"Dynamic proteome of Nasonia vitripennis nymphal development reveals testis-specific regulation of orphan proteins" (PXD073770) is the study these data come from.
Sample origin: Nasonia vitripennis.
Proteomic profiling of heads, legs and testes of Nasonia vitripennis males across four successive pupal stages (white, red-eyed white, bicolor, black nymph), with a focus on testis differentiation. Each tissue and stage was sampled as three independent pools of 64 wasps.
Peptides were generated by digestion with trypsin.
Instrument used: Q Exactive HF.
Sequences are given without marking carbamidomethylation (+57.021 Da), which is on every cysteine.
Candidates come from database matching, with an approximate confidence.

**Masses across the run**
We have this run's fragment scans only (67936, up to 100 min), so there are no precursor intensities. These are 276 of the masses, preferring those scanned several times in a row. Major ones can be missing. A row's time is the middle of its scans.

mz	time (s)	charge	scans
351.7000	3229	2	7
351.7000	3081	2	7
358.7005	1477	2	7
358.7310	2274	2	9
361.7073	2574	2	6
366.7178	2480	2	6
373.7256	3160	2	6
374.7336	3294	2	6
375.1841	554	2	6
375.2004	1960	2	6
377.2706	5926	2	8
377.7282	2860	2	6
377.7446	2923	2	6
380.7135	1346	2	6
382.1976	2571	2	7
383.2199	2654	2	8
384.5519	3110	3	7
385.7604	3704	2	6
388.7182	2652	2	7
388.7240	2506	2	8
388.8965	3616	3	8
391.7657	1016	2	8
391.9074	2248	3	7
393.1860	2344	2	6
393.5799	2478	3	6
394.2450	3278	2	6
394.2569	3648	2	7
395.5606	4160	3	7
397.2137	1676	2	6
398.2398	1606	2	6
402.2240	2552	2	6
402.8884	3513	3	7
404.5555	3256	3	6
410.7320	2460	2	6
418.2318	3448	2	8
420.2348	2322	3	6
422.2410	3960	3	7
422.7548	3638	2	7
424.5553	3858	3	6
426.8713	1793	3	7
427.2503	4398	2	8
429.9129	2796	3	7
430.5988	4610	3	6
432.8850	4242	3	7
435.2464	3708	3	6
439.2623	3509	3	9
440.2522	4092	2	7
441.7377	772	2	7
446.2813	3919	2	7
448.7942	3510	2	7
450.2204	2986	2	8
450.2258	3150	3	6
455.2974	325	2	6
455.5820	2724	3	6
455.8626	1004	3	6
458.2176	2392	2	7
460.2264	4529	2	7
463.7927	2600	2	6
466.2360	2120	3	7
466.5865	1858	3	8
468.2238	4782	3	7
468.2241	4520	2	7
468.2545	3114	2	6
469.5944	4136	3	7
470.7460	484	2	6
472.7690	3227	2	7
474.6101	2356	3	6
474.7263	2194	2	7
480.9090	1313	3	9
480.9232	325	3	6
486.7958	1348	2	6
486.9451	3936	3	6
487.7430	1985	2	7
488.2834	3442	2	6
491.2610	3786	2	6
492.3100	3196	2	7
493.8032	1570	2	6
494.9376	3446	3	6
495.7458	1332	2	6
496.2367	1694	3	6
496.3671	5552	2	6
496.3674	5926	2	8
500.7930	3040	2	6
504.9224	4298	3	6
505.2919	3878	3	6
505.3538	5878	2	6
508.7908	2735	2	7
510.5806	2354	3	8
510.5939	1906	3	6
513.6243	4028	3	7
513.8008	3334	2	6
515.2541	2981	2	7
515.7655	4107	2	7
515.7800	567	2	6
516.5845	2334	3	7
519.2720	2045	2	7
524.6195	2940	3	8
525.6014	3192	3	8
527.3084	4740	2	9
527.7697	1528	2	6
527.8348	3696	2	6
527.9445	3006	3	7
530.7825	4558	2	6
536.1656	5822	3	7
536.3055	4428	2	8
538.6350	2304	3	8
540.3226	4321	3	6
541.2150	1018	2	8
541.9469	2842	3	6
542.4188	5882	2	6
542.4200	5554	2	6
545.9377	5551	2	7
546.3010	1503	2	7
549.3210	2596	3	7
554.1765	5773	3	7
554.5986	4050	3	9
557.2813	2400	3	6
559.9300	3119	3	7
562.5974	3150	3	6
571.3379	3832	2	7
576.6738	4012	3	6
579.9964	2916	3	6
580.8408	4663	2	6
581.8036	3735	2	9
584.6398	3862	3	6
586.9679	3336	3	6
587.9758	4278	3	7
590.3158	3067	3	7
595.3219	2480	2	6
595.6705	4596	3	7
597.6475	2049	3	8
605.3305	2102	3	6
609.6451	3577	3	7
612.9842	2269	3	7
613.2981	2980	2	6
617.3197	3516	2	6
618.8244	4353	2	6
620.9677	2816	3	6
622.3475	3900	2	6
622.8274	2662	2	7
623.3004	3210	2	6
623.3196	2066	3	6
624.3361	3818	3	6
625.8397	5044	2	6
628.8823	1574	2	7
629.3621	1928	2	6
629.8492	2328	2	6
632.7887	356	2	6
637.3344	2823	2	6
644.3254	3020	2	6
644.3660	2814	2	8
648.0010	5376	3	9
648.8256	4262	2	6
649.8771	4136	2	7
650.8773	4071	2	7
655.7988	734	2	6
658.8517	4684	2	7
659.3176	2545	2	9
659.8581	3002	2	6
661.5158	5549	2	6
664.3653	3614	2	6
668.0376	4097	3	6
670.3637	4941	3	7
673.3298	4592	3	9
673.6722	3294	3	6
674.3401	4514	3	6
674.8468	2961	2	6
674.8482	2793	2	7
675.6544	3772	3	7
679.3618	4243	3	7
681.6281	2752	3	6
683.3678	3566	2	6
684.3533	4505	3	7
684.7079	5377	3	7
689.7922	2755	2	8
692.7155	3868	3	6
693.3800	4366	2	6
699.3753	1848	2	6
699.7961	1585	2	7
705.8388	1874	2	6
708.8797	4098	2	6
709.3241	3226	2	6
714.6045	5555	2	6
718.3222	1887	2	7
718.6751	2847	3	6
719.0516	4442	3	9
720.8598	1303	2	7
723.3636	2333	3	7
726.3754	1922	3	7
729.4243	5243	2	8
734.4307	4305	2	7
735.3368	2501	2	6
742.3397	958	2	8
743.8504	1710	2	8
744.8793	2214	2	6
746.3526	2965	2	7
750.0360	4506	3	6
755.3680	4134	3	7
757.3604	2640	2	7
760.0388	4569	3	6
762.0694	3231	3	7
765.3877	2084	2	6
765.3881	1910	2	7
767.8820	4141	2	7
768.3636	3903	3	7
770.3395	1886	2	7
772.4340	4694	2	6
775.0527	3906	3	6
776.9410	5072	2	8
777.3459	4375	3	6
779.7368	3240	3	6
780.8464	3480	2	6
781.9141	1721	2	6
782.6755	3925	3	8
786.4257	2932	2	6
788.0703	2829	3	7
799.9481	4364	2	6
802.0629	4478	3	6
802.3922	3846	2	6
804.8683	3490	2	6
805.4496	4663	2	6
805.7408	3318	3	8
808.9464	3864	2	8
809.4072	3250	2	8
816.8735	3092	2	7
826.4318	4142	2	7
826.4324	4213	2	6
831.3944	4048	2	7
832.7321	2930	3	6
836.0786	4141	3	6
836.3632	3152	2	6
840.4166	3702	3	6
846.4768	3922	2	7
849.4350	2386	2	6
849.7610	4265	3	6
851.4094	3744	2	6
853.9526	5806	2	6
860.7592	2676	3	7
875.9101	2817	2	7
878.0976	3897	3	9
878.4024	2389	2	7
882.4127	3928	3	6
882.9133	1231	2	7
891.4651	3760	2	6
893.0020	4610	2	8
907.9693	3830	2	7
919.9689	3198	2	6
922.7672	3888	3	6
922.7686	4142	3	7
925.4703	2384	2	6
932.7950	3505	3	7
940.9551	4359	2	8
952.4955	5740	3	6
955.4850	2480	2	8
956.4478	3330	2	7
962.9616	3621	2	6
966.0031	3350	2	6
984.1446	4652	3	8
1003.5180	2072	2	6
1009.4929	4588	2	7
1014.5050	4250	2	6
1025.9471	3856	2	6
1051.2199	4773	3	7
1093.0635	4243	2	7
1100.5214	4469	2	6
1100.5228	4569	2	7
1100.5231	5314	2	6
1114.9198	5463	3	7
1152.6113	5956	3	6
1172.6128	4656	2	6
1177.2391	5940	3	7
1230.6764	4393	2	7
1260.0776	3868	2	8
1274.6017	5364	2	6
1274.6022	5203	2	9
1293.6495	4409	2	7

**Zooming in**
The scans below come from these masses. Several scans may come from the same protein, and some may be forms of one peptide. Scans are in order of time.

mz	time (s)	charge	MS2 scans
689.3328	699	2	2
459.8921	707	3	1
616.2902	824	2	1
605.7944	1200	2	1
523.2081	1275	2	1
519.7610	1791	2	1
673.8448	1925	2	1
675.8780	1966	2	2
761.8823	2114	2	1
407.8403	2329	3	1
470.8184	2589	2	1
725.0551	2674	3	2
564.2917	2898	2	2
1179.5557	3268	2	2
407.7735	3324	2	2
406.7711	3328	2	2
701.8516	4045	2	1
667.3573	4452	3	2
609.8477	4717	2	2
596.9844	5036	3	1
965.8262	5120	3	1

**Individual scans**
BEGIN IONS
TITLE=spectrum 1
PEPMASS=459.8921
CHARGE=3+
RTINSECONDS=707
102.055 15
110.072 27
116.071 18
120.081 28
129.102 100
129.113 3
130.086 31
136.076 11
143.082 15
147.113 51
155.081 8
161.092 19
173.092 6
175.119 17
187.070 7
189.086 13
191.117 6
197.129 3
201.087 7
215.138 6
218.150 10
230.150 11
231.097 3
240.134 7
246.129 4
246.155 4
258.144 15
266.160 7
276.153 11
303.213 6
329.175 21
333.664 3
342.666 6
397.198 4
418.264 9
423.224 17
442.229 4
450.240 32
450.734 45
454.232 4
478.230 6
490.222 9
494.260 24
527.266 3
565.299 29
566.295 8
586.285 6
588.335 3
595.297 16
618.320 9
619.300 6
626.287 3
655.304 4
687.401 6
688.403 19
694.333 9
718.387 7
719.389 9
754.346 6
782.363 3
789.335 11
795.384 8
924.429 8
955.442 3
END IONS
Possible peptides:
1) STHKETEAAFEK | 99%
Protein: glutamate synthase (NADH) (A0A7M7QRP9)
Fragment assignments: 102.055 [E immonium], 110.072 [H immonium], 120.081 [F immonium], 129.102 [y1-H2O], 130.086 [y1-NH3], 143.082 [internal AA], 147.113 [y1], 161.092 [a2], 173.092 [internal EA-CO], 189.086 [b2], 201.087 [internal EA], 231.097 [internal ET], 258.144 [y2-H2O], 266.160 [internal HK], 276.153 [y2], 333.664 [b6-H2O(2+)], 342.666 [b6(2+)], 397.198 [y10(3+)], 423.224 [y3], 454.232 [b4], 478.230 [b9(2+)], 494.260 [y4], 565.299 [y5], 586.285 [y10-H2O(2+)], 595.297 [y10(2+)], 694.333 [y6], 795.384 [y7], 924.429 [y8], 955.442 [b9]

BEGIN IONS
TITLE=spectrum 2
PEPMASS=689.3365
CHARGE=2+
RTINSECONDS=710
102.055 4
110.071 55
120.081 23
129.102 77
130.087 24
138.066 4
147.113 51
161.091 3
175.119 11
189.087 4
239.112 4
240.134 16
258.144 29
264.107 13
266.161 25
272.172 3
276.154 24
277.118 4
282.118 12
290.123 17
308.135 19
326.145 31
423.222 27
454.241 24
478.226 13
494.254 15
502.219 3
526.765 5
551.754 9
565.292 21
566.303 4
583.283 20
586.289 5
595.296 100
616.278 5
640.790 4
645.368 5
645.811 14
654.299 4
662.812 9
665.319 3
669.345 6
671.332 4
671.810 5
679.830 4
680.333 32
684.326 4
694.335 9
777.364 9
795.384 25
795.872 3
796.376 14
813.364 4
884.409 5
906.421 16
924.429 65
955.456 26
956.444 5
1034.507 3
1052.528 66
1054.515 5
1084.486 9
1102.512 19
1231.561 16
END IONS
Same neutral mass as scan 1, at another charge and at about the same time. Shared peaks include that scan's y2, y3, y4, y5, y6, y7, y8 and y10(2+).
Possible peptides:
1) STHKETEAAFEK | 99%
Protein: glutamate synthase (NADH) (A0A7M7QRP9)
Fragment assignments: 102.055 [E immonium], 110.071 [H immonium], 120.081 [F immonium], 129.102 [y1-H2O], 130.087 [y1-NH3], 147.113 [y1], 161.091 [a2], 189.087 [b2], 239.112 [internal TH], 258.144 [y2-H2O], 266.161 [internal HK], 276.154 [y2], 277.118 [internal FE], 308.135 [b3-H2O], 326.145 [b3], 423.222 [y3], 454.241 [b4], 478.226 [b9(2+)], 494.254 [y4], 526.765 [y9(2+)], 551.754 [b10(2+)], 565.292 [y5], 583.283 [b5], 586.289 [y10-H2O(2+)], 595.296 [y10(2+)], 616.278 [b11(2+)], 645.811 [y11(2+)], 680.333 [precursor-H2O(2+)], 684.326 [b6], 694.335 [y6], 777.364 [y7-H2O], 795.384 [y7], 813.364 [b7], 884.409 [b8], 906.421 [y8-H2O], 924.429 [y8], 955.456 [b9], 1034.507 [y9-H2O], 1052.528 [y9], 1084.486 [b10-H2O], 1102.512 [b10], 1231.561 [b11]

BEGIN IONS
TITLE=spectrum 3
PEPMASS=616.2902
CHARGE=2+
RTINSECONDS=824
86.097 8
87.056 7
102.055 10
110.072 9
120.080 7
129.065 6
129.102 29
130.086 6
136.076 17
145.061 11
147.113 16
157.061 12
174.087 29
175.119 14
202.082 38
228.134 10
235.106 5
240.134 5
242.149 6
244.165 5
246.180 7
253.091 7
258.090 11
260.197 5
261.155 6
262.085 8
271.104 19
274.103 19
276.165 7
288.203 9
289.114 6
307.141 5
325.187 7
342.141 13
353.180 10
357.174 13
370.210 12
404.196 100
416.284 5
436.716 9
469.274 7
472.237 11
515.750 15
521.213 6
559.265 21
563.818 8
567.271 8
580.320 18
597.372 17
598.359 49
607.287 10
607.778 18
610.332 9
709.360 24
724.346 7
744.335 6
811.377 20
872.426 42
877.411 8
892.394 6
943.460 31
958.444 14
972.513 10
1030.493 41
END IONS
Possible peptides:
1) NSSAYENYRK | 99%
Protein: glutamate synthase (NADH) (A0A7M7QRP9)
Fragment assignments: 87.056 [a1], 102.055 [E immonium], 129.102 [y1-H2O], 130.086 [y1-NH3], 136.076 [Y immonium], 147.113 [y1], 174.087 [a2], 202.082 [b2], 235.106 [internal AY], 271.104 [b3-H2O], 289.114 [b3], 342.141 [b4-H2O], 436.716 [y6(2+)], 472.237 [y7(2+)], 515.750 [y8(2+)], 559.265 [y9(2+)], 580.320 [y4], 607.287 [precursor-H2O(2+)], 607.778 [precursor-NH3(2+)], 709.360 [y5], 872.426 [y6], 943.460 [y7], 1030.493 [y8]

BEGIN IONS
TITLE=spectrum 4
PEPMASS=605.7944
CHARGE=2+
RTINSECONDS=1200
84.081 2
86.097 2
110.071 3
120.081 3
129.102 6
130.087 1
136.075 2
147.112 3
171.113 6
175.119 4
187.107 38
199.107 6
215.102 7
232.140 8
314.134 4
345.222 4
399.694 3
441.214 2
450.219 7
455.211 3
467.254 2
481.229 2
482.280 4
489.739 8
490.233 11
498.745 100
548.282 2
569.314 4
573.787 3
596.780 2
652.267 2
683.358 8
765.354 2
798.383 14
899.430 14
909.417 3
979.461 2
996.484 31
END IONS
Possible peptides:
1) DVPTDNSHIGR | 99%
Protein: glutamate synthase (NADH) (A0A7M7QRP9)
Fragment assignments: 86.097 [L/I immonium], 110.071 [H immonium], 171.113 [internal IG], 175.119 [y1], 187.107 [a2], 199.107 [internal PT], 215.102 [b2], 232.140 [y2], 314.134 [internal PTD], 345.222 [y3], 399.694 [y7(2+)], 441.214 [y8-H2O(2+)], 450.219 [y8(2+)], 482.280 [y4], 489.739 [y9-H2O(2+)], 498.745 [y9(2+)], 548.282 [y10(2+)], 569.314 [y5], 652.267 [internal PTDNSH], 683.358 [y6], 798.383 [y7], 899.430 [y8], 996.484 [y9]

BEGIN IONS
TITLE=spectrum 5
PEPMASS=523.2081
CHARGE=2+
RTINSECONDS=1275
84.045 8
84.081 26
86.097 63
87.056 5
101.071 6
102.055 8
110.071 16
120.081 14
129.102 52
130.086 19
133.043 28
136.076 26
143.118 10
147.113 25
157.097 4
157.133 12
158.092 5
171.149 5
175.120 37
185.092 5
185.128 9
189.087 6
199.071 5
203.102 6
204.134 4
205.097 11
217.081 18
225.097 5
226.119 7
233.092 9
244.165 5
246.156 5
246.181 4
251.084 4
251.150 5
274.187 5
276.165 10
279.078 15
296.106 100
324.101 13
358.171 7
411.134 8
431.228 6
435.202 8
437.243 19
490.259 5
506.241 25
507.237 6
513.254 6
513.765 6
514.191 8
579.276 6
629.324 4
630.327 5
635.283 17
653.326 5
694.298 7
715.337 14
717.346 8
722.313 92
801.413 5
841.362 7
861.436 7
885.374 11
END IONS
Possible peptides:
1) CYSEAMER | 99%
Protein: glutamate synthase (NADH) (A0A7M7QRP9)
Fragment assignments: 84.045 [E-H2O immonium], 102.055 [E immonium], 133.043 [a1], 136.076 [Y immonium], 158.092 [y1-NH3], 175.120 [y1], 189.087 [internal SE-CO], 199.071 [internal SE-H2O], 217.081 [internal SE], 296.106 [a2], 324.101 [b2], 411.134 [b3], 435.202 [y3], 506.241 [y4], 635.283 [y5], 722.313 [y6], 885.374 [y7]

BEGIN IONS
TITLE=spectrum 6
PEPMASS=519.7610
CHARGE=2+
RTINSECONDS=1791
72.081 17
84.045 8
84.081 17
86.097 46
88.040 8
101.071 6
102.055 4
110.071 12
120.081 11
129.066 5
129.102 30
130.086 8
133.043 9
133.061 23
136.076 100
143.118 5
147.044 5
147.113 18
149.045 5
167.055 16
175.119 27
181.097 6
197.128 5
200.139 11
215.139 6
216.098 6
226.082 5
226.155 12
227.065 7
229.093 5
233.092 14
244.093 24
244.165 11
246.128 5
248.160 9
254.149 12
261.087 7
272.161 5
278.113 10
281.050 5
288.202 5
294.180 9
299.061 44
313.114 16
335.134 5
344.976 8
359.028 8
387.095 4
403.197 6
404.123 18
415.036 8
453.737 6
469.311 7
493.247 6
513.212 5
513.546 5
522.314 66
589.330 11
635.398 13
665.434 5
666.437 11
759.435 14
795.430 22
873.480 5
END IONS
Possible peptides:
1) DQCLPHIR | 99%
Protein: Peptidoglycan-recognition protein (A0A7M7PV61)
Fragment assignments: 84.045 [Q-NH3 immonium], 86.097 [L/I immonium], 88.040 [a1], 101.071 [Q immonium], 110.071 [H immonium], 133.043 [C(cam) immonium], 175.119 [y1], 216.098 [a2], 226.082 [b2-H2O], 227.065 [b2-NH3], 244.093 [b2], 288.202 [y2], 387.095 [b3-NH3], 404.123 [b3], 453.737 [y7-NH3(2+)], 522.314 [y4], 635.398 [y5], 795.430 [y6]
Probably mixed in: YNGINNITK/2 at m/z 518.77, with 147.113 [y1], 248.160 [y2], 278.113 [b2], 335.134 [b3], 589.330 [y5], 759.435 [y7], 873.480 [y8]

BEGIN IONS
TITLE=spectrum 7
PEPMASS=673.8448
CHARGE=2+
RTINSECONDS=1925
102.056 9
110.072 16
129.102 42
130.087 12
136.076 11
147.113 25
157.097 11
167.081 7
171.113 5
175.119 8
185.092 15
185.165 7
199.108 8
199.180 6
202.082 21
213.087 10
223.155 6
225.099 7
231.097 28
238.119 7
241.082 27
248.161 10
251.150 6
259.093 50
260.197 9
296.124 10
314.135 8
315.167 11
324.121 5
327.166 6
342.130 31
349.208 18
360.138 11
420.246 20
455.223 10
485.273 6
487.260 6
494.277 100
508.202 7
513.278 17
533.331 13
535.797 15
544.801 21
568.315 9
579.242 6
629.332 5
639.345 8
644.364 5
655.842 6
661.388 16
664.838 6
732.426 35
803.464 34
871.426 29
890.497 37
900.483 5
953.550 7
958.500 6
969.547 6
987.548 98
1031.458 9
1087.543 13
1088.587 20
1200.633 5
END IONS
Possible peptides:
1) EETPSAAQIATTK | 99%
Protein: Peptidoglycan-recognition protein (A0A7M7PV61)
Fragment assignments: 102.056 [a1], 129.102 [y1-H2O], 130.087 [y1-NH3], 147.113 [y1], 157.097 [internal PS-CO], 167.081 [internal PS-H2O], 171.113 [internal TP-CO], 185.092 [internal PS], 199.108 [internal TP], 231.097 [a2], 241.082 [b2-H2O], 248.161 [y2], 259.093 [b2], 327.166 [internal PSAA], 342.130 [b3-H2O], 349.208 [y3], 360.138 [b3], 420.246 [y4], 455.223 [internal PSAAQ], 485.273 [y10-H2O(2+)], 494.277 [y10(2+)], 533.331 [y5], 535.797 [y11-H2O(2+)], 544.801 [y11(2+)], 644.364 [y6-NH3], 661.388 [y6], 664.838 [precursor-H2O(2+)], 732.426 [y7], 803.464 [y8], 890.497 [y9], 987.548 [y10], 1088.587 [y11]

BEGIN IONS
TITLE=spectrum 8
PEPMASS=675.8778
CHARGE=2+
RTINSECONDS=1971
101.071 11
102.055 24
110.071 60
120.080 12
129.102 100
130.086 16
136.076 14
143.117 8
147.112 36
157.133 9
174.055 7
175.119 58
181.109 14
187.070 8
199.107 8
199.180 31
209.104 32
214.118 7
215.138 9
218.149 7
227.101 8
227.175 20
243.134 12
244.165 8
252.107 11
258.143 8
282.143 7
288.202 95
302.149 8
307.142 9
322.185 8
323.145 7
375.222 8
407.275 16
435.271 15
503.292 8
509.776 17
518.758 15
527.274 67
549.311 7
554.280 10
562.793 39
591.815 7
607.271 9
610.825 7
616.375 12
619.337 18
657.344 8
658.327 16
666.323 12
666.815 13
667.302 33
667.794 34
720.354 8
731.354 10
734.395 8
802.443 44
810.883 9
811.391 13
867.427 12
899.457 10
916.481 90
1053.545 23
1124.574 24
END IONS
Possible peptides:
1) LLAHNGEINTLR | 99%
Protein: glutamate synthase (NADH) (A0A7M7QRP9)
Fragment assignments: 102.055 [E immonium], 110.071 [H immonium], 175.119 [y1], 181.109 [internal AH-CO], 187.070 [internal GE], 199.180 [a2], 209.104 [internal AH], 215.138 [internal TL], 227.175 [b2], 243.134 [internal EI], 252.107 [internal HN], 288.202 [y2], 322.185 [internal LAH], 323.145 [internal AHN], 407.275 [a4], 435.271 [b4], 503.292 [y4], 518.758 [y9-NH3(2+)], 527.274 [y9(2+)], 549.311 [b5], 554.280 [y10-NH3(2+)], 562.793 [y10(2+)], 610.825 [y11-NH3(2+)], 616.375 [y5], 619.337 [y11(2+)], 802.443 [y7], 899.457 [y8-NH3], 916.481 [y8], 1053.545 [y9], 1124.574 [y10]

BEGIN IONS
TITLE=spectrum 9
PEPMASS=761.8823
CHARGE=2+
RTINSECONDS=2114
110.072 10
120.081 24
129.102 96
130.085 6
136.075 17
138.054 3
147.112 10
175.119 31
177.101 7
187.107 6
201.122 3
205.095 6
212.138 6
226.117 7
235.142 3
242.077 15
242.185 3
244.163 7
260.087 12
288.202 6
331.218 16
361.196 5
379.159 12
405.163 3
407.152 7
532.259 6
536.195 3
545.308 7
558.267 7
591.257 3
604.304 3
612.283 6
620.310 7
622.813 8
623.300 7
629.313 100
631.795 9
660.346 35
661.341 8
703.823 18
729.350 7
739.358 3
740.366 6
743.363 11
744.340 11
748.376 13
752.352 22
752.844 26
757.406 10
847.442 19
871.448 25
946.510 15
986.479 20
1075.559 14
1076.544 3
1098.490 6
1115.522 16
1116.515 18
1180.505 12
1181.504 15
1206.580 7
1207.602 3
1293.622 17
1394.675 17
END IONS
Possible peptides:
1) KTSMEVVQACTLR | 90%
Protein: glutamate synthase (NADH) (A0A7M7QRP9)
Fragment assignments: 175.119 [y1], 212.138 [b2-H2O], 288.202 [y2], 532.259 [y4-NH3], 620.310 [y5], 748.376 [y6], 847.442 [y7], 946.510 [y8], 1075.559 [y9], 1116.515 [b10-H2O], 1293.622 [y11], 1394.675 [y12]

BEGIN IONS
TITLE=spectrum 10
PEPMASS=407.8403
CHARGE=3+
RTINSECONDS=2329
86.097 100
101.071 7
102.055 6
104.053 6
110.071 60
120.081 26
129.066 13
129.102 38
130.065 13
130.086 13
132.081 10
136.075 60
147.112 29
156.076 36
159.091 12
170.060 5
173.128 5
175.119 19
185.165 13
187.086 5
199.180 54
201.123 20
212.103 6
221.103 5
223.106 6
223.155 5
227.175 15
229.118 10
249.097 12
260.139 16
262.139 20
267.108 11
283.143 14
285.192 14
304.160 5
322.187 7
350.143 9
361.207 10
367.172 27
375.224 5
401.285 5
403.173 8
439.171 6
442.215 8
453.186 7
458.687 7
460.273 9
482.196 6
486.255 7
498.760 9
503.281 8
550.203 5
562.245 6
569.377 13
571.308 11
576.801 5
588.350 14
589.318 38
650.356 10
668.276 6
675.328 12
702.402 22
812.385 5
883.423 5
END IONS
Possible peptides:
1) TWEHWDPNH | 99%
Protein: Peptidoglycan-recognition protein (A0A7M7PV61)
Fragment assignments: 102.055 [E immonium], 110.071 [H immonium], 156.076 [y1], 159.091 [W immonium], 260.139 [a2], 350.143 [y3-NH3], 367.172 [y3], 403.173 [y6(2+)], 458.687 [y7-H2O(2+)], 482.196 [y4], 668.276 [y5]
Probably mixed in: LLEVVDK/2 at m/z 408.25, with 147.112 [y1], 227.175 [b2], 262.139 [y2], 361.207 [y3], 460.273 [y4], 589.318 [y5], 702.402 [y6]

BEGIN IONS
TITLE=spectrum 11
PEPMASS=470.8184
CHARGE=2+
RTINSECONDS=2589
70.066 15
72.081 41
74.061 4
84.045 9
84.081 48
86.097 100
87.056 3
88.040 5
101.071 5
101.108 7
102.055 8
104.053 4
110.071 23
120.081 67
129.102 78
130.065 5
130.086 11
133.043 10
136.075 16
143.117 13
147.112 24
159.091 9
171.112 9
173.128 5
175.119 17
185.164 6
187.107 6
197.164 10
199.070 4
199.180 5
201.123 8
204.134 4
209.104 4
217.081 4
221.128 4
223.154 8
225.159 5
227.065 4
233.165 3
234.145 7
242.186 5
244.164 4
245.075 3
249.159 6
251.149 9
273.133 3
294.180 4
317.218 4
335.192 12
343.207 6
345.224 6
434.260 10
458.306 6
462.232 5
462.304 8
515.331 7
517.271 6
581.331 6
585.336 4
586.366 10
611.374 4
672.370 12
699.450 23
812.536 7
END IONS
Possible peptides:
1) KLLQIGLR | 99%
Protein: Peptidoglycan-recognition protein (A0A7M7PV61)
Fragment assignments: 84.045 [Q-NH3 immonium], 84.081 [K-NH3 immonium], 86.097 [L/I immonium], 101.071 [Q immonium], 101.108 [a1], 175.119 [y1], 225.159 [b2-NH3], 233.165 [b4-H2O(2+)], 242.186 [b2], 345.224 [y3], 458.306 [y4], 462.304 [precursor-NH3(2+)], 586.366 [y5], 699.450 [y6], 812.536 [y7]

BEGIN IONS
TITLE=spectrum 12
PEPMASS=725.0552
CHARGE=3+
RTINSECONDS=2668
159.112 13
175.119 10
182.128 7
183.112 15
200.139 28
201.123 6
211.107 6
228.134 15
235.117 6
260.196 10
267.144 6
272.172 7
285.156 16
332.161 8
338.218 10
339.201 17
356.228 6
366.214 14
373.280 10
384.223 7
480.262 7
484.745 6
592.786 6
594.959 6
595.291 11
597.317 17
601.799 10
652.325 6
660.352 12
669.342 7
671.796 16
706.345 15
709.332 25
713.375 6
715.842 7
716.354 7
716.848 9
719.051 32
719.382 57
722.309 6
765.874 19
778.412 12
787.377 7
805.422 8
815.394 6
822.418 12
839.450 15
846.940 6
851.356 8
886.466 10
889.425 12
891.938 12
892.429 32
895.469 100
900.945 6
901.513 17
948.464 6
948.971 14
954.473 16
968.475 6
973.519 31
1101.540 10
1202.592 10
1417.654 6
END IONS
Possible peptides:
1) QVGVPHTQRPGDHLYDIIK | 99%
Protein: Peptidoglycan-recognition protein (A0A7M7PV61)
Fragment assignments: 200.139 [a2], 211.107 [b2-NH3], 228.134 [b2], 235.117 [internal PH], 260.196 [y2], 267.144 [b3-H2O], 285.156 [b3], 356.228 [a4], 366.214 [b4-H2O], 373.280 [y3], 384.223 [b4], 719.051 [precursor-H2O(3+)], 719.382 [b7], 778.412 [y13(2+)], 846.940 [y14(2+)], 886.466 [y15-H2O(2+)], 891.938 [b16-H2O(2+)], 892.429 [b16-NH3(2+)], 895.469 [y15(2+)], 900.945 [b16(2+)], 901.513 [y7], 948.971 [b17-NH3(2+)], 973.519 [y17(2+)]

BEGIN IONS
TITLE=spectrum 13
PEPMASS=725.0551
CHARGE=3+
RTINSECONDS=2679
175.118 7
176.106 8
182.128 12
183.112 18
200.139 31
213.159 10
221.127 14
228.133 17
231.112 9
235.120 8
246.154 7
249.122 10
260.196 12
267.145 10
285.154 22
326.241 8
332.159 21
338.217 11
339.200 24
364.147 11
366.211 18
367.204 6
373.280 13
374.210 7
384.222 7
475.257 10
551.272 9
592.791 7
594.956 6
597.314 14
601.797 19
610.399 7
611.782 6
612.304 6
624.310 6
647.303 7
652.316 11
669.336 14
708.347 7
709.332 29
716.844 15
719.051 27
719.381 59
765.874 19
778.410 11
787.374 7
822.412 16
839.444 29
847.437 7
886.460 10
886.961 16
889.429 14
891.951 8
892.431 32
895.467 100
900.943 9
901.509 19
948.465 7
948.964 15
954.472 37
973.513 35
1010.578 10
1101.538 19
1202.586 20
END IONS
Same precursor as scan 12 and at about the same time. The peaks in common include that scan's b7, b16(2+), y2, y3, y7, y13(2+), y15(2+) and y17(2+).
Possible peptides:
1) QVGVPHTQRPGDHLYDIIK | 99%
Protein: Peptidoglycan-recognition protein (A0A7M7PV61)
Fragment assignments: 200.139 [a2], 228.133 [b2], 235.120 [internal PH], 260.196 [y2], 267.145 [b3-H2O], 285.154 [b3], 366.211 [b4-H2O], 373.280 [y3], 384.222 [b4], 719.051 [precursor-H2O(3+)], 719.381 [b7], 778.410 [y13(2+)], 847.437 [b8], 886.460 [y15-H2O(2+)], 886.961 [y15-NH3(2+)], 892.431 [b16-NH3(2+)], 895.467 [y15(2+)], 900.943 [b16(2+)], 901.509 [y7], 948.964 [b17-NH3(2+)], 973.513 [y17(2+)]

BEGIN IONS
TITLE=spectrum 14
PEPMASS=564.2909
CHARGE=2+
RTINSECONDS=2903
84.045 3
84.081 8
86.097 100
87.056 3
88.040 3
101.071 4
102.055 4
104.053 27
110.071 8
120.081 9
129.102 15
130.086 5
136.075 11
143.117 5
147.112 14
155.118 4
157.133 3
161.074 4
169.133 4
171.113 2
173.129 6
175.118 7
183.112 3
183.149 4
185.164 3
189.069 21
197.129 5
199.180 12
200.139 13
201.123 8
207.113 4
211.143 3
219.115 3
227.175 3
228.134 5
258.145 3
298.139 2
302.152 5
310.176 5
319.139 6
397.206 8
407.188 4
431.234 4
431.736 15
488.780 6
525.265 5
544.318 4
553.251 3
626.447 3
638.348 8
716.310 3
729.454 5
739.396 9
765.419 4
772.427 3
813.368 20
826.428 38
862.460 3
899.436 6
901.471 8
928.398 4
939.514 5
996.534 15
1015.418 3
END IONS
Possible peptides:
1) MGISTLQSYK | 99%
Protein: glutamate synthase (NADH) (A0A7M7QRP9)
Fragment assignments: 84.045 [Q-NH3 immonium], 84.081 [K-NH3 immonium], 86.097 [L/I immonium], 101.071 [Q immonium], 104.053 [M immonium], 129.102 [y1-H2O], 130.086 [y1-NH3], 136.075 [Y immonium], 143.117 [internal GI-CO], 147.112 [y1], 161.074 [a2], 171.113 [internal GI], 173.129 [internal IS-CO], 183.112 [internal IS-H2O], 189.069 [b2], 201.123 [internal IS], 258.145 [internal GIS], 302.152 [b3], 310.176 [y2], 397.206 [y3], 525.265 [y4], 638.348 [y5], 739.396 [y6], 826.428 [y7], 939.514 [y8], 996.534 [y9]
Probably mixed in: NIEEVIAQGR/2 at m/z 564.80, with 175.118 [y1], 228.134 [b2], 431.234 [y4], 544.318 [y5], 772.427 [y7], 901.471 [y8]

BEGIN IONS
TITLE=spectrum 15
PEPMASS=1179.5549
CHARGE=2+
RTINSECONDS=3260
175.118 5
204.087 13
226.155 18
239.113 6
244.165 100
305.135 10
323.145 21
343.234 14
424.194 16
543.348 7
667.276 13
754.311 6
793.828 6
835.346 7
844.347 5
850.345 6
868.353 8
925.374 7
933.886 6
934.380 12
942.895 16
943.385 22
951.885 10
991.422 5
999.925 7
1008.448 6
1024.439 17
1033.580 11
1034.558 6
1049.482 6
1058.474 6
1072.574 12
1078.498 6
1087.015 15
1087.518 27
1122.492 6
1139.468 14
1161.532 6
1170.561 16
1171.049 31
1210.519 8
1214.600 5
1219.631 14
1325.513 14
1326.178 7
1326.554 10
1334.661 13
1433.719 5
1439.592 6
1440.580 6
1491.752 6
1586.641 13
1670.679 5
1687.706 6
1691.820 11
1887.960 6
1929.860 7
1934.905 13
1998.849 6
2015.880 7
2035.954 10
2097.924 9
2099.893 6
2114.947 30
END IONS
Possible peptides:
1) NAHTGGESNGVDADNFTQSLVPK | 99%
Protein: glutamate synthase (NADH) (A0A7M7QRP9)
Fragment assignments: 226.155 [y2-H2O], 239.113 [internal HT], 244.165 [y2], 305.135 [b3-H2O], 323.145 [b3], 343.234 [y3], 424.194 [b4], 543.348 [y5], 667.276 [b7], 754.311 [b8], 793.828 [b16(2+)], 835.346 [b17-H2O(2+)], 844.347 [b17(2+)], 850.345 [b9-H2O], 868.353 [b9], 925.374 [b10], 942.895 [b19-H2O(2+)], 943.385 [b19-NH3(2+)], 951.885 [b19(2+)], 999.925 [b20-NH3(2+)], 1008.448 [b20(2+)], 1024.439 [b11], 1033.580 [y9], 1078.498 [y21-NH3(2+)], 1087.015 [y21(2+)], 1087.518 [y21(2+)+i], 1139.468 [b12], 1170.561 [precursor-H2O(2+)], 1171.049 [precursor-NH3(2+)], 1210.519 [b13], 1219.631 [y11], 1325.513 [b14], 1334.661 [y12], 1433.719 [y13], 1439.592 [b15], 1586.641 [b16], 1670.679 [b17-NH3], 1687.706 [b17], 1691.820 [y16], 1934.905 [y19], 1998.849 [b20-NH3], 2015.880 [b20], 2035.954 [y20], 2097.924 [b21-NH3], 2114.947 [b21]

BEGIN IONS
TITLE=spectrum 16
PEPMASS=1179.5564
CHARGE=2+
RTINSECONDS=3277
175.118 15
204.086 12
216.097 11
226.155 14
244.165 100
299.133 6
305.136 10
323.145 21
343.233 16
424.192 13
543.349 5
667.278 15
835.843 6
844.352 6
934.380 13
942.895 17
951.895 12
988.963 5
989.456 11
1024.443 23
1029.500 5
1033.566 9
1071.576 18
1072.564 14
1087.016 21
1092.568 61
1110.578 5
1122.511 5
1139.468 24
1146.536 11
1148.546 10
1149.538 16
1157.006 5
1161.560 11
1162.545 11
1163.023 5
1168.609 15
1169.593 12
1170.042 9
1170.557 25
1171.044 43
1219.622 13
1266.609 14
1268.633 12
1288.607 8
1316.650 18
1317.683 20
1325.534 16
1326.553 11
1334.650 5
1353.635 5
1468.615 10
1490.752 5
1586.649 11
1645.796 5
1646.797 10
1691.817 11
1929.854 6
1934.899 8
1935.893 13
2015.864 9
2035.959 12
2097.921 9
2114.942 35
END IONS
The same precursor as scan 15 and at about the same time. The peaks in common include that scan's y5, y9, y11, y12, y16, y19, y20 and y21(2+).
Possible peptides:
1) NAHTGGESNGVDADNFTQSLVPK | 99%
Protein: glutamate synthase (NADH) (A0A7M7QRP9)
Fragment assignments: 216.097 [internal QS], 226.155 [y2-H2O], 244.165 [y2], 305.136 [b3-H2O], 323.145 [b3], 343.233 [y3], 424.192 [b4], 543.349 [y5], 667.278 [b7], 835.843 [b17-NH3(2+)], 844.352 [b17(2+)], 942.895 [b19-H2O(2+)], 951.895 [b19(2+)], 1024.443 [b11], 1033.566 [y9], 1087.016 [y21(2+)], 1139.468 [b12], 1171.044 [precursor-NH3(2+)], 1219.622 [y11], 1316.650 [y12-H2O], 1325.534 [b14], 1334.650 [y12], 1490.752 [y14], 1586.649 [b16], 1691.817 [y16], 1934.899 [y19], 1935.893 [y19+i], 2015.864 [b20], 2035.959 [y20], 2097.921 [b21-NH3], 2114.942 [b21]

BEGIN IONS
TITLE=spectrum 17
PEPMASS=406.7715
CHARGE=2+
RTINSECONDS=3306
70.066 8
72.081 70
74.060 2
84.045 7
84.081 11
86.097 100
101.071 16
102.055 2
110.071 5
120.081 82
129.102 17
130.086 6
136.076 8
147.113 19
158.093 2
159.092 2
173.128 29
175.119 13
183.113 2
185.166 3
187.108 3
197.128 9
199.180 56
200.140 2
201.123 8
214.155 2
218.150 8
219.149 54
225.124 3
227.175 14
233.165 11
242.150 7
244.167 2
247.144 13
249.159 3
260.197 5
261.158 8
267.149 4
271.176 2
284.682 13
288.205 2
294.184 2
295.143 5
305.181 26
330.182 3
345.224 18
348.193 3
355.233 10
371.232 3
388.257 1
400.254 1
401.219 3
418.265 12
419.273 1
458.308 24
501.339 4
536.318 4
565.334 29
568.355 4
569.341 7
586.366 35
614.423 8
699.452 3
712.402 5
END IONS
Compared with scan 11, this peptide measures about 128.09 Da lighter. The peaks in common include that scan's y1, y3, y4, y5 and y6.
Possible peptides:
1) LLQIGLR | 99%
Protein: Peptidoglycan-recognition protein (A0A7M7PV61)
Fragment assignments: 84.045 [Q-NH3 immonium], 86.097 [L/I immonium], 101.071 [Q immonium], 158.093 [y1-NH3], 175.119 [y1], 199.180 [a2], 227.175 [b2], 271.176 [y2-NH3], 288.205 [y2], 345.224 [y3], 355.233 [b3], 458.308 [y4], 569.341 [y5-NH3], 586.366 [y5], 699.452 [y6]
Probably mixed in: VFFISAK/2 at m/z 406.24, with 147.113 [y1], 218.150 [y2], 247.144 [b2], 305.181 [y3], 418.265 [y4], 565.334 [y5], 712.402 [y6]

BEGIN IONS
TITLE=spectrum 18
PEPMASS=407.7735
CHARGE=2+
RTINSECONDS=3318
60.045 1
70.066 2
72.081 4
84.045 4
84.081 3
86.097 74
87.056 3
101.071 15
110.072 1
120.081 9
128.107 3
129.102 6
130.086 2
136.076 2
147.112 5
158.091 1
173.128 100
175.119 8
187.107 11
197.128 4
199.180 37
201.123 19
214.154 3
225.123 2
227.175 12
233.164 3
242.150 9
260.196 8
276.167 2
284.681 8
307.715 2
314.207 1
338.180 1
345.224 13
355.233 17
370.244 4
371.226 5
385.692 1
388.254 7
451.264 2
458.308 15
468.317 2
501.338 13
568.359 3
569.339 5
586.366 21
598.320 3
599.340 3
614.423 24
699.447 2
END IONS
Possible peptides:
1) SIILQLK | 75%
Protein: Clathrin light chain (100115327, A0A7M7M210), if the peptide is right
Fragment assignments: 60.045 [a1], 84.045 [Q-NH3 immonium], 84.081 [K-NH3 immonium], 86.097 [L/I immonium], 101.071 [Q immonium], 129.102 [y1-H2O], 130.086 [y1-NH3], 147.112 [y1], 173.128 [a2], 199.180 [internal II-CO], 201.123 [b2], 214.154 [internal LQ-CO], 227.175 [internal II], 242.150 [internal LQ], 260.196 [y2], 307.715 [y5(2+)], 314.207 [b3], 355.233 [internal ILQ], 370.244 [y3-H2O], 371.226 [y3-NH3], 388.254 [y3], 468.317 [internal IILQ], 501.338 [y4], 614.423 [y5]

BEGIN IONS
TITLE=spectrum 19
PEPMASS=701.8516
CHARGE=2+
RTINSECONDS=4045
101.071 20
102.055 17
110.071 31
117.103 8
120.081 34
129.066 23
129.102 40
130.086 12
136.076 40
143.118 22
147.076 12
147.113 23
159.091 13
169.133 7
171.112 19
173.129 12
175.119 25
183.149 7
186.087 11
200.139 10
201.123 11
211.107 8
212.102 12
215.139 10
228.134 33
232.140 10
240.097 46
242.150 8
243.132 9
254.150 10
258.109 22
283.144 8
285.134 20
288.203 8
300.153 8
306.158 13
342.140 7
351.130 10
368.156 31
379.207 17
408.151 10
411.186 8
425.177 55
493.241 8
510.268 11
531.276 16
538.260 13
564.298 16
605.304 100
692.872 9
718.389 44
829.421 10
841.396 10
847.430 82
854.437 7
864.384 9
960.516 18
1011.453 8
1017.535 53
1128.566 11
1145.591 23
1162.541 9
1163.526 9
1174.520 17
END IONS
Possible peptides:
1) EQQGIELPEFGR | 99%
Protein: glutamate synthase (NADH) (A0A7M7QRP9)
Fragment assignments: 101.071 [Q immonium], 102.055 [a1], 120.081 [F immonium], 143.118 [internal GI-CO], 171.112 [internal GI], 175.119 [y1], 186.087 [internal QG], 215.139 [internal IE-CO], 232.140 [y2], 240.097 [b2-H2O], 243.132 [internal IE], 258.109 [b2], 300.153 [internal GIE], 368.156 [b3-H2O], 379.207 [y3], 425.177 [b4-H2O], 538.260 [b5-H2O], 564.298 [y10-H2O(2+)], 605.304 [y5], 718.389 [y6], 829.421 [y7-H2O], 847.430 [y7], 960.516 [y8], 1017.535 [y9], 1128.566 [y10-NH3], 1145.591 [y10]

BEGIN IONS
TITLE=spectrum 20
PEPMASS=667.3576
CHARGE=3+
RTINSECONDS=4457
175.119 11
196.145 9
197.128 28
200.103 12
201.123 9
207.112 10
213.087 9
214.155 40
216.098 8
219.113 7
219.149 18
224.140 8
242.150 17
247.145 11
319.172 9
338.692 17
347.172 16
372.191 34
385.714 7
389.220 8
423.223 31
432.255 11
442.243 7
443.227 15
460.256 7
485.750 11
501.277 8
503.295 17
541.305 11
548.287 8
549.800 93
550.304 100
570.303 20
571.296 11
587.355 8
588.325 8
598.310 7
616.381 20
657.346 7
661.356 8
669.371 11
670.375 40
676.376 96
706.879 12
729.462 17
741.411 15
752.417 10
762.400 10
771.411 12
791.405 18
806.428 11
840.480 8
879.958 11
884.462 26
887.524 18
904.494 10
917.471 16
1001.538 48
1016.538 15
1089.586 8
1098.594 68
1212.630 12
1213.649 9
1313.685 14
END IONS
Possible peptides:
1) QLFAQVTNPPIDPFREK | 99%
Protein: glutamate synthase (NADH) (A0A7M7QRP9)
Fragment assignments: 200.103 [internal AQ], 201.123 [internal VT], 213.087 [internal DP], 214.155 [a2], 216.098 [internal TN], 219.113 [internal FA], 224.140 [b2-H2O], 242.150 [b2], 338.692 [y5(2+)], 347.172 [internal FAQ], 372.191 [b3-NH3], 389.220 [b3], 423.223 [internal PPID], 432.255 [y3], 442.243 [b4-H2O], 443.227 [b4-NH3], 460.256 [b4], 501.277 [y8(2+)], 549.800 [y9(2+)], 550.304 [y9(2+)+i], 570.303 [b5-H2O], 598.310 [y10-NH3(2+)], 657.346 [y11(2+)], 661.356 [precursor-H2O(3+)], 669.371 [b6-H2O], 676.376 [y5], 706.879 [y12(2+)], 762.400 [y13-NH3(2+)], 771.411 [b7-NH3], 791.405 [y6], 806.428 [y14(2+)], 879.958 [y15(2+)], 884.462 [b8-H2O], 904.494 [y7], 1001.538 [y8], 1098.594 [y9], 1212.630 [y10], 1313.685 [y11]

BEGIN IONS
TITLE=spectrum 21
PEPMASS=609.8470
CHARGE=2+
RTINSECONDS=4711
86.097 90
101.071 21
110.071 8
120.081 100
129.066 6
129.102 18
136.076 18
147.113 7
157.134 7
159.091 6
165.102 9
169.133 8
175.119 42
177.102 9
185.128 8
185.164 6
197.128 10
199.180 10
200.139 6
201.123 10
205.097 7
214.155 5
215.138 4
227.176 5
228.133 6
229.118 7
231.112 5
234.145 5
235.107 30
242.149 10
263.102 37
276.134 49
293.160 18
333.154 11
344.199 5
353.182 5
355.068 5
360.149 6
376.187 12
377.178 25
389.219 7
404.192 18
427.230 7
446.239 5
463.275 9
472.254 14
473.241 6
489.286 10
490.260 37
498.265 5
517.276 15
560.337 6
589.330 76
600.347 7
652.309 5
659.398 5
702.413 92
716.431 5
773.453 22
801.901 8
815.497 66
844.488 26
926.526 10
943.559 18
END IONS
Possible peptides:
1) AGFQLIVLSDR | 99%
Protein: glutamate synthase (NADH) (A0A7M7QRP9)
Fragment assignments: 86.097 [L/I immonium], 101.071 [a2], 120.081 [F immonium], 129.066 [b2], 175.119 [y1], 177.102 [internal GF-CO], 199.180 [internal LI-CO], 201.123 [internal LS], 205.097 [internal GF], 214.155 [internal QL-CO], 227.176 [internal LI], 242.149 [internal QL], 276.134 [b3], 333.154 [internal GFQ], 360.149 [y3-NH3], 377.178 [y3], 389.219 [internal FQL], 404.192 [b4], 446.239 [internal GFQL], 463.275 [y8-H2O(2+)], 472.254 [y4-H2O], 490.260 [y4], 517.276 [b5], 589.330 [y5], 702.413 [y6], 815.497 [y7], 926.526 [y8-NH3], 943.559 [y8]
Probably mixed in: DFIAGGVAAAISK/2 at m/z 610.34, with 147.113 [y1], 234.145 [y2], 263.102 [b2], 376.187 [b3], 560.337 [y6], 716.431 [y8], 773.453 [y9], 844.488 [y10]

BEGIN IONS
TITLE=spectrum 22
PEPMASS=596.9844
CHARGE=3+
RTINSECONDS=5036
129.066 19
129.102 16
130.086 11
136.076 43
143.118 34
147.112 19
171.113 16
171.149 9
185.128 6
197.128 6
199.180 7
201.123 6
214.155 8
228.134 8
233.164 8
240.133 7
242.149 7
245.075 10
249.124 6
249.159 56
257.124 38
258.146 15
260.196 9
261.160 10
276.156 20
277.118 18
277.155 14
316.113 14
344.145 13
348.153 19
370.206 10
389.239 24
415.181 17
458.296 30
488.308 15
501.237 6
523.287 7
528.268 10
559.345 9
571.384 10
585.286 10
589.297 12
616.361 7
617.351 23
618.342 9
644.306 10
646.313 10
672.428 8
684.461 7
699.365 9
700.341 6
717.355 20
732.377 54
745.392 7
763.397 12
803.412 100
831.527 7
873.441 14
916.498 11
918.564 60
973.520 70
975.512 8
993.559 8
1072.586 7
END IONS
Possible peptides:
1) GAQIFEAVGLADEVIEK | 99%
Protein: glutamate synthase (NADH) (A0A7M7QRP9)
Fragment assignments: 129.066 [b2], 129.102 [y1-H2O], 130.086 [y1-NH3], 143.118 [internal AV-CO], 147.112 [y1], 171.113 [internal AV], 185.128 [internal LA], 214.155 [internal QI-CO], 228.134 [internal AVG], 233.164 [internal IF-CO], 242.149 [internal QI], 245.075 [internal DE], 249.124 [internal FE-CO], 257.124 [b3], 258.146 [y2-H2O], 261.160 [internal IF], 276.156 [y2], 277.118 [internal FE], 316.113 [internal ADE], 344.145 [internal DEV], 348.153 [internal FEA], 370.206 [b4], 389.239 [y3], 415.181 [internal ADEV], 488.308 [y4], 617.351 [y5], 646.313 [b6], 717.355 [b7], 732.377 [y6], 803.412 [y7], 873.441 [b9], 916.498 [y8], 973.520 [y9], 1072.586 [y10]
Probably mixed in: YISFLLPLTK/2 at m/z 597.86, with 277.155 [b2], 458.296 [y4], 571.384 [y5], 684.461 [y6], 831.527 [y7], 918.564 [y8]

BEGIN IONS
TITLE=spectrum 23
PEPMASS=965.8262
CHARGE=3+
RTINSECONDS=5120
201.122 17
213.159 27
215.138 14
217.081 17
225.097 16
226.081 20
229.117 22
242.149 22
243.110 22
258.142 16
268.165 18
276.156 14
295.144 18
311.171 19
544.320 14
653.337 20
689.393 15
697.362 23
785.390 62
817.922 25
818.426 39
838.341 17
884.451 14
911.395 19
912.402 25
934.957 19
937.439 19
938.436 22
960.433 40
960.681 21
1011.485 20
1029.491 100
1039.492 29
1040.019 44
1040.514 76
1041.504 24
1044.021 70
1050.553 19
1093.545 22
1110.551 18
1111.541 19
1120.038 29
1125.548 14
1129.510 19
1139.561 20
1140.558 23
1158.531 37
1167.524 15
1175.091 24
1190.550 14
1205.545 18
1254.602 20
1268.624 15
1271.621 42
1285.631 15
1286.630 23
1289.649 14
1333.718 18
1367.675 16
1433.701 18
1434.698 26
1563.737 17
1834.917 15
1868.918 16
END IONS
Possible peptides:
1) IVMSLLCPIGPESNILEPNEMFVHR | 90%
Protein: glutamate synthase (NADH) (A0A7M7QRP9)
Fragment assignments: 213.159 [b2], 268.165 [internal PIG], 544.320 [b5], 934.957 [y16(2+)], 1011.485 [y8-H2O], 1029.491 [y8], 1040.019 [y18(2+)], 1040.514 [y18(2+)+i], 1111.541 [y19-NH3(2+)], 1120.038 [y19(2+)], 1158.531 [y9], 1254.602 [y10-NH3], 1271.621 [y10], 1367.675 [y11-NH3], 1868.918 [y16]

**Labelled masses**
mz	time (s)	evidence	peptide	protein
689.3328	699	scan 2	STHKETEAAFEK	glutamate synthase (NADH) (A0A7M7QRP9)
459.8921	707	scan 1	STHKETEAAFEK	glutamate synthase (NADH) (A0A7M7QRP9)
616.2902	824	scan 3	NSSAYENYRK	glutamate synthase (NADH) (A0A7M7QRP9)
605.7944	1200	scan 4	DVPTDNSHIGR	glutamate synthase (NADH) (A0A7M7QRP9)
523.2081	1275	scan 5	CYSEAMER	glutamate synthase (NADH) (A0A7M7QRP9)
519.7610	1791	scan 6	DQCLPHIR	Peptidoglycan-recognition protein (A0A7M7PV61)
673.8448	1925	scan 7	EETPSAAQIATTK	Peptidoglycan-recognition protein (A0A7M7PV61)
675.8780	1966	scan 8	LLAHNGEINTLR	glutamate synthase (NADH) (A0A7M7QRP9)
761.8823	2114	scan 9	KTSMEVVQACTLR	glutamate synthase (NADH) (A0A7M7QRP9)
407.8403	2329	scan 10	TWEHWDPNH	Peptidoglycan-recognition protein (A0A7M7PV61)
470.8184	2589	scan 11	KLLQIGLR	Peptidoglycan-recognition protein (A0A7M7PV61)
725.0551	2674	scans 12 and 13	QVGVPHTQRPGDHLYDIIK	Peptidoglycan-recognition protein (A0A7M7PV61)
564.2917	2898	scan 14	MGISTLQSYK	glutamate synthase (NADH) (A0A7M7QRP9)
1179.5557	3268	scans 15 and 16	NAHTGGESNGVDADNFTQSLVPK	glutamate synthase (NADH) (A0A7M7QRP9)
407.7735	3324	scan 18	SIILQLK (uncertain)	Clathrin light chain (A0A7M7M210), if the peptide is right
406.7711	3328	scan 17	LLQIGLR	Peptidoglycan-recognition protein (A0A7M7PV61)
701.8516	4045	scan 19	EQQGIELPEFGR	glutamate synthase (NADH) (A0A7M7QRP9)
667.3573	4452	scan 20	QLFAQVTNPPIDPFREK	glutamate synthase (NADH) (A0A7M7QRP9)
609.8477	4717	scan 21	AGFQLIVLSDR	glutamate synthase (NADH) (A0A7M7QRP9)
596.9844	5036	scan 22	GAQIFEAVGLADEVIEK	glutamate synthase (NADH) (A0A7M7QRP9)
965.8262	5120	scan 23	IVMSLLCPIGPESNILEPNEMFVHR	glutamate synthase (NADH) (A0A7M7QRP9)

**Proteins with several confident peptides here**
- Scans 1, 2, 3, 4, 5, 8, 9, 14, 15, 16, 19, 20, 21, 22 and 23: 13 peptides of glutamate synthase (NADH) (A0A7M7QRP9). These scans cover residues 85-96, 107-118, 132-142, 247-258, 453-475, 547-588, 647-657, 744-751, 760-786 and 858-879 of its 2075 residues.
- Scans 6, 7, 10, 11, 12, 13 and 17: 6 peptides of Peptidoglycan-recognition protein (A0A7M7PV61). These scans cover residues 110-117, 175-195 and 210-237 of its 237 residues.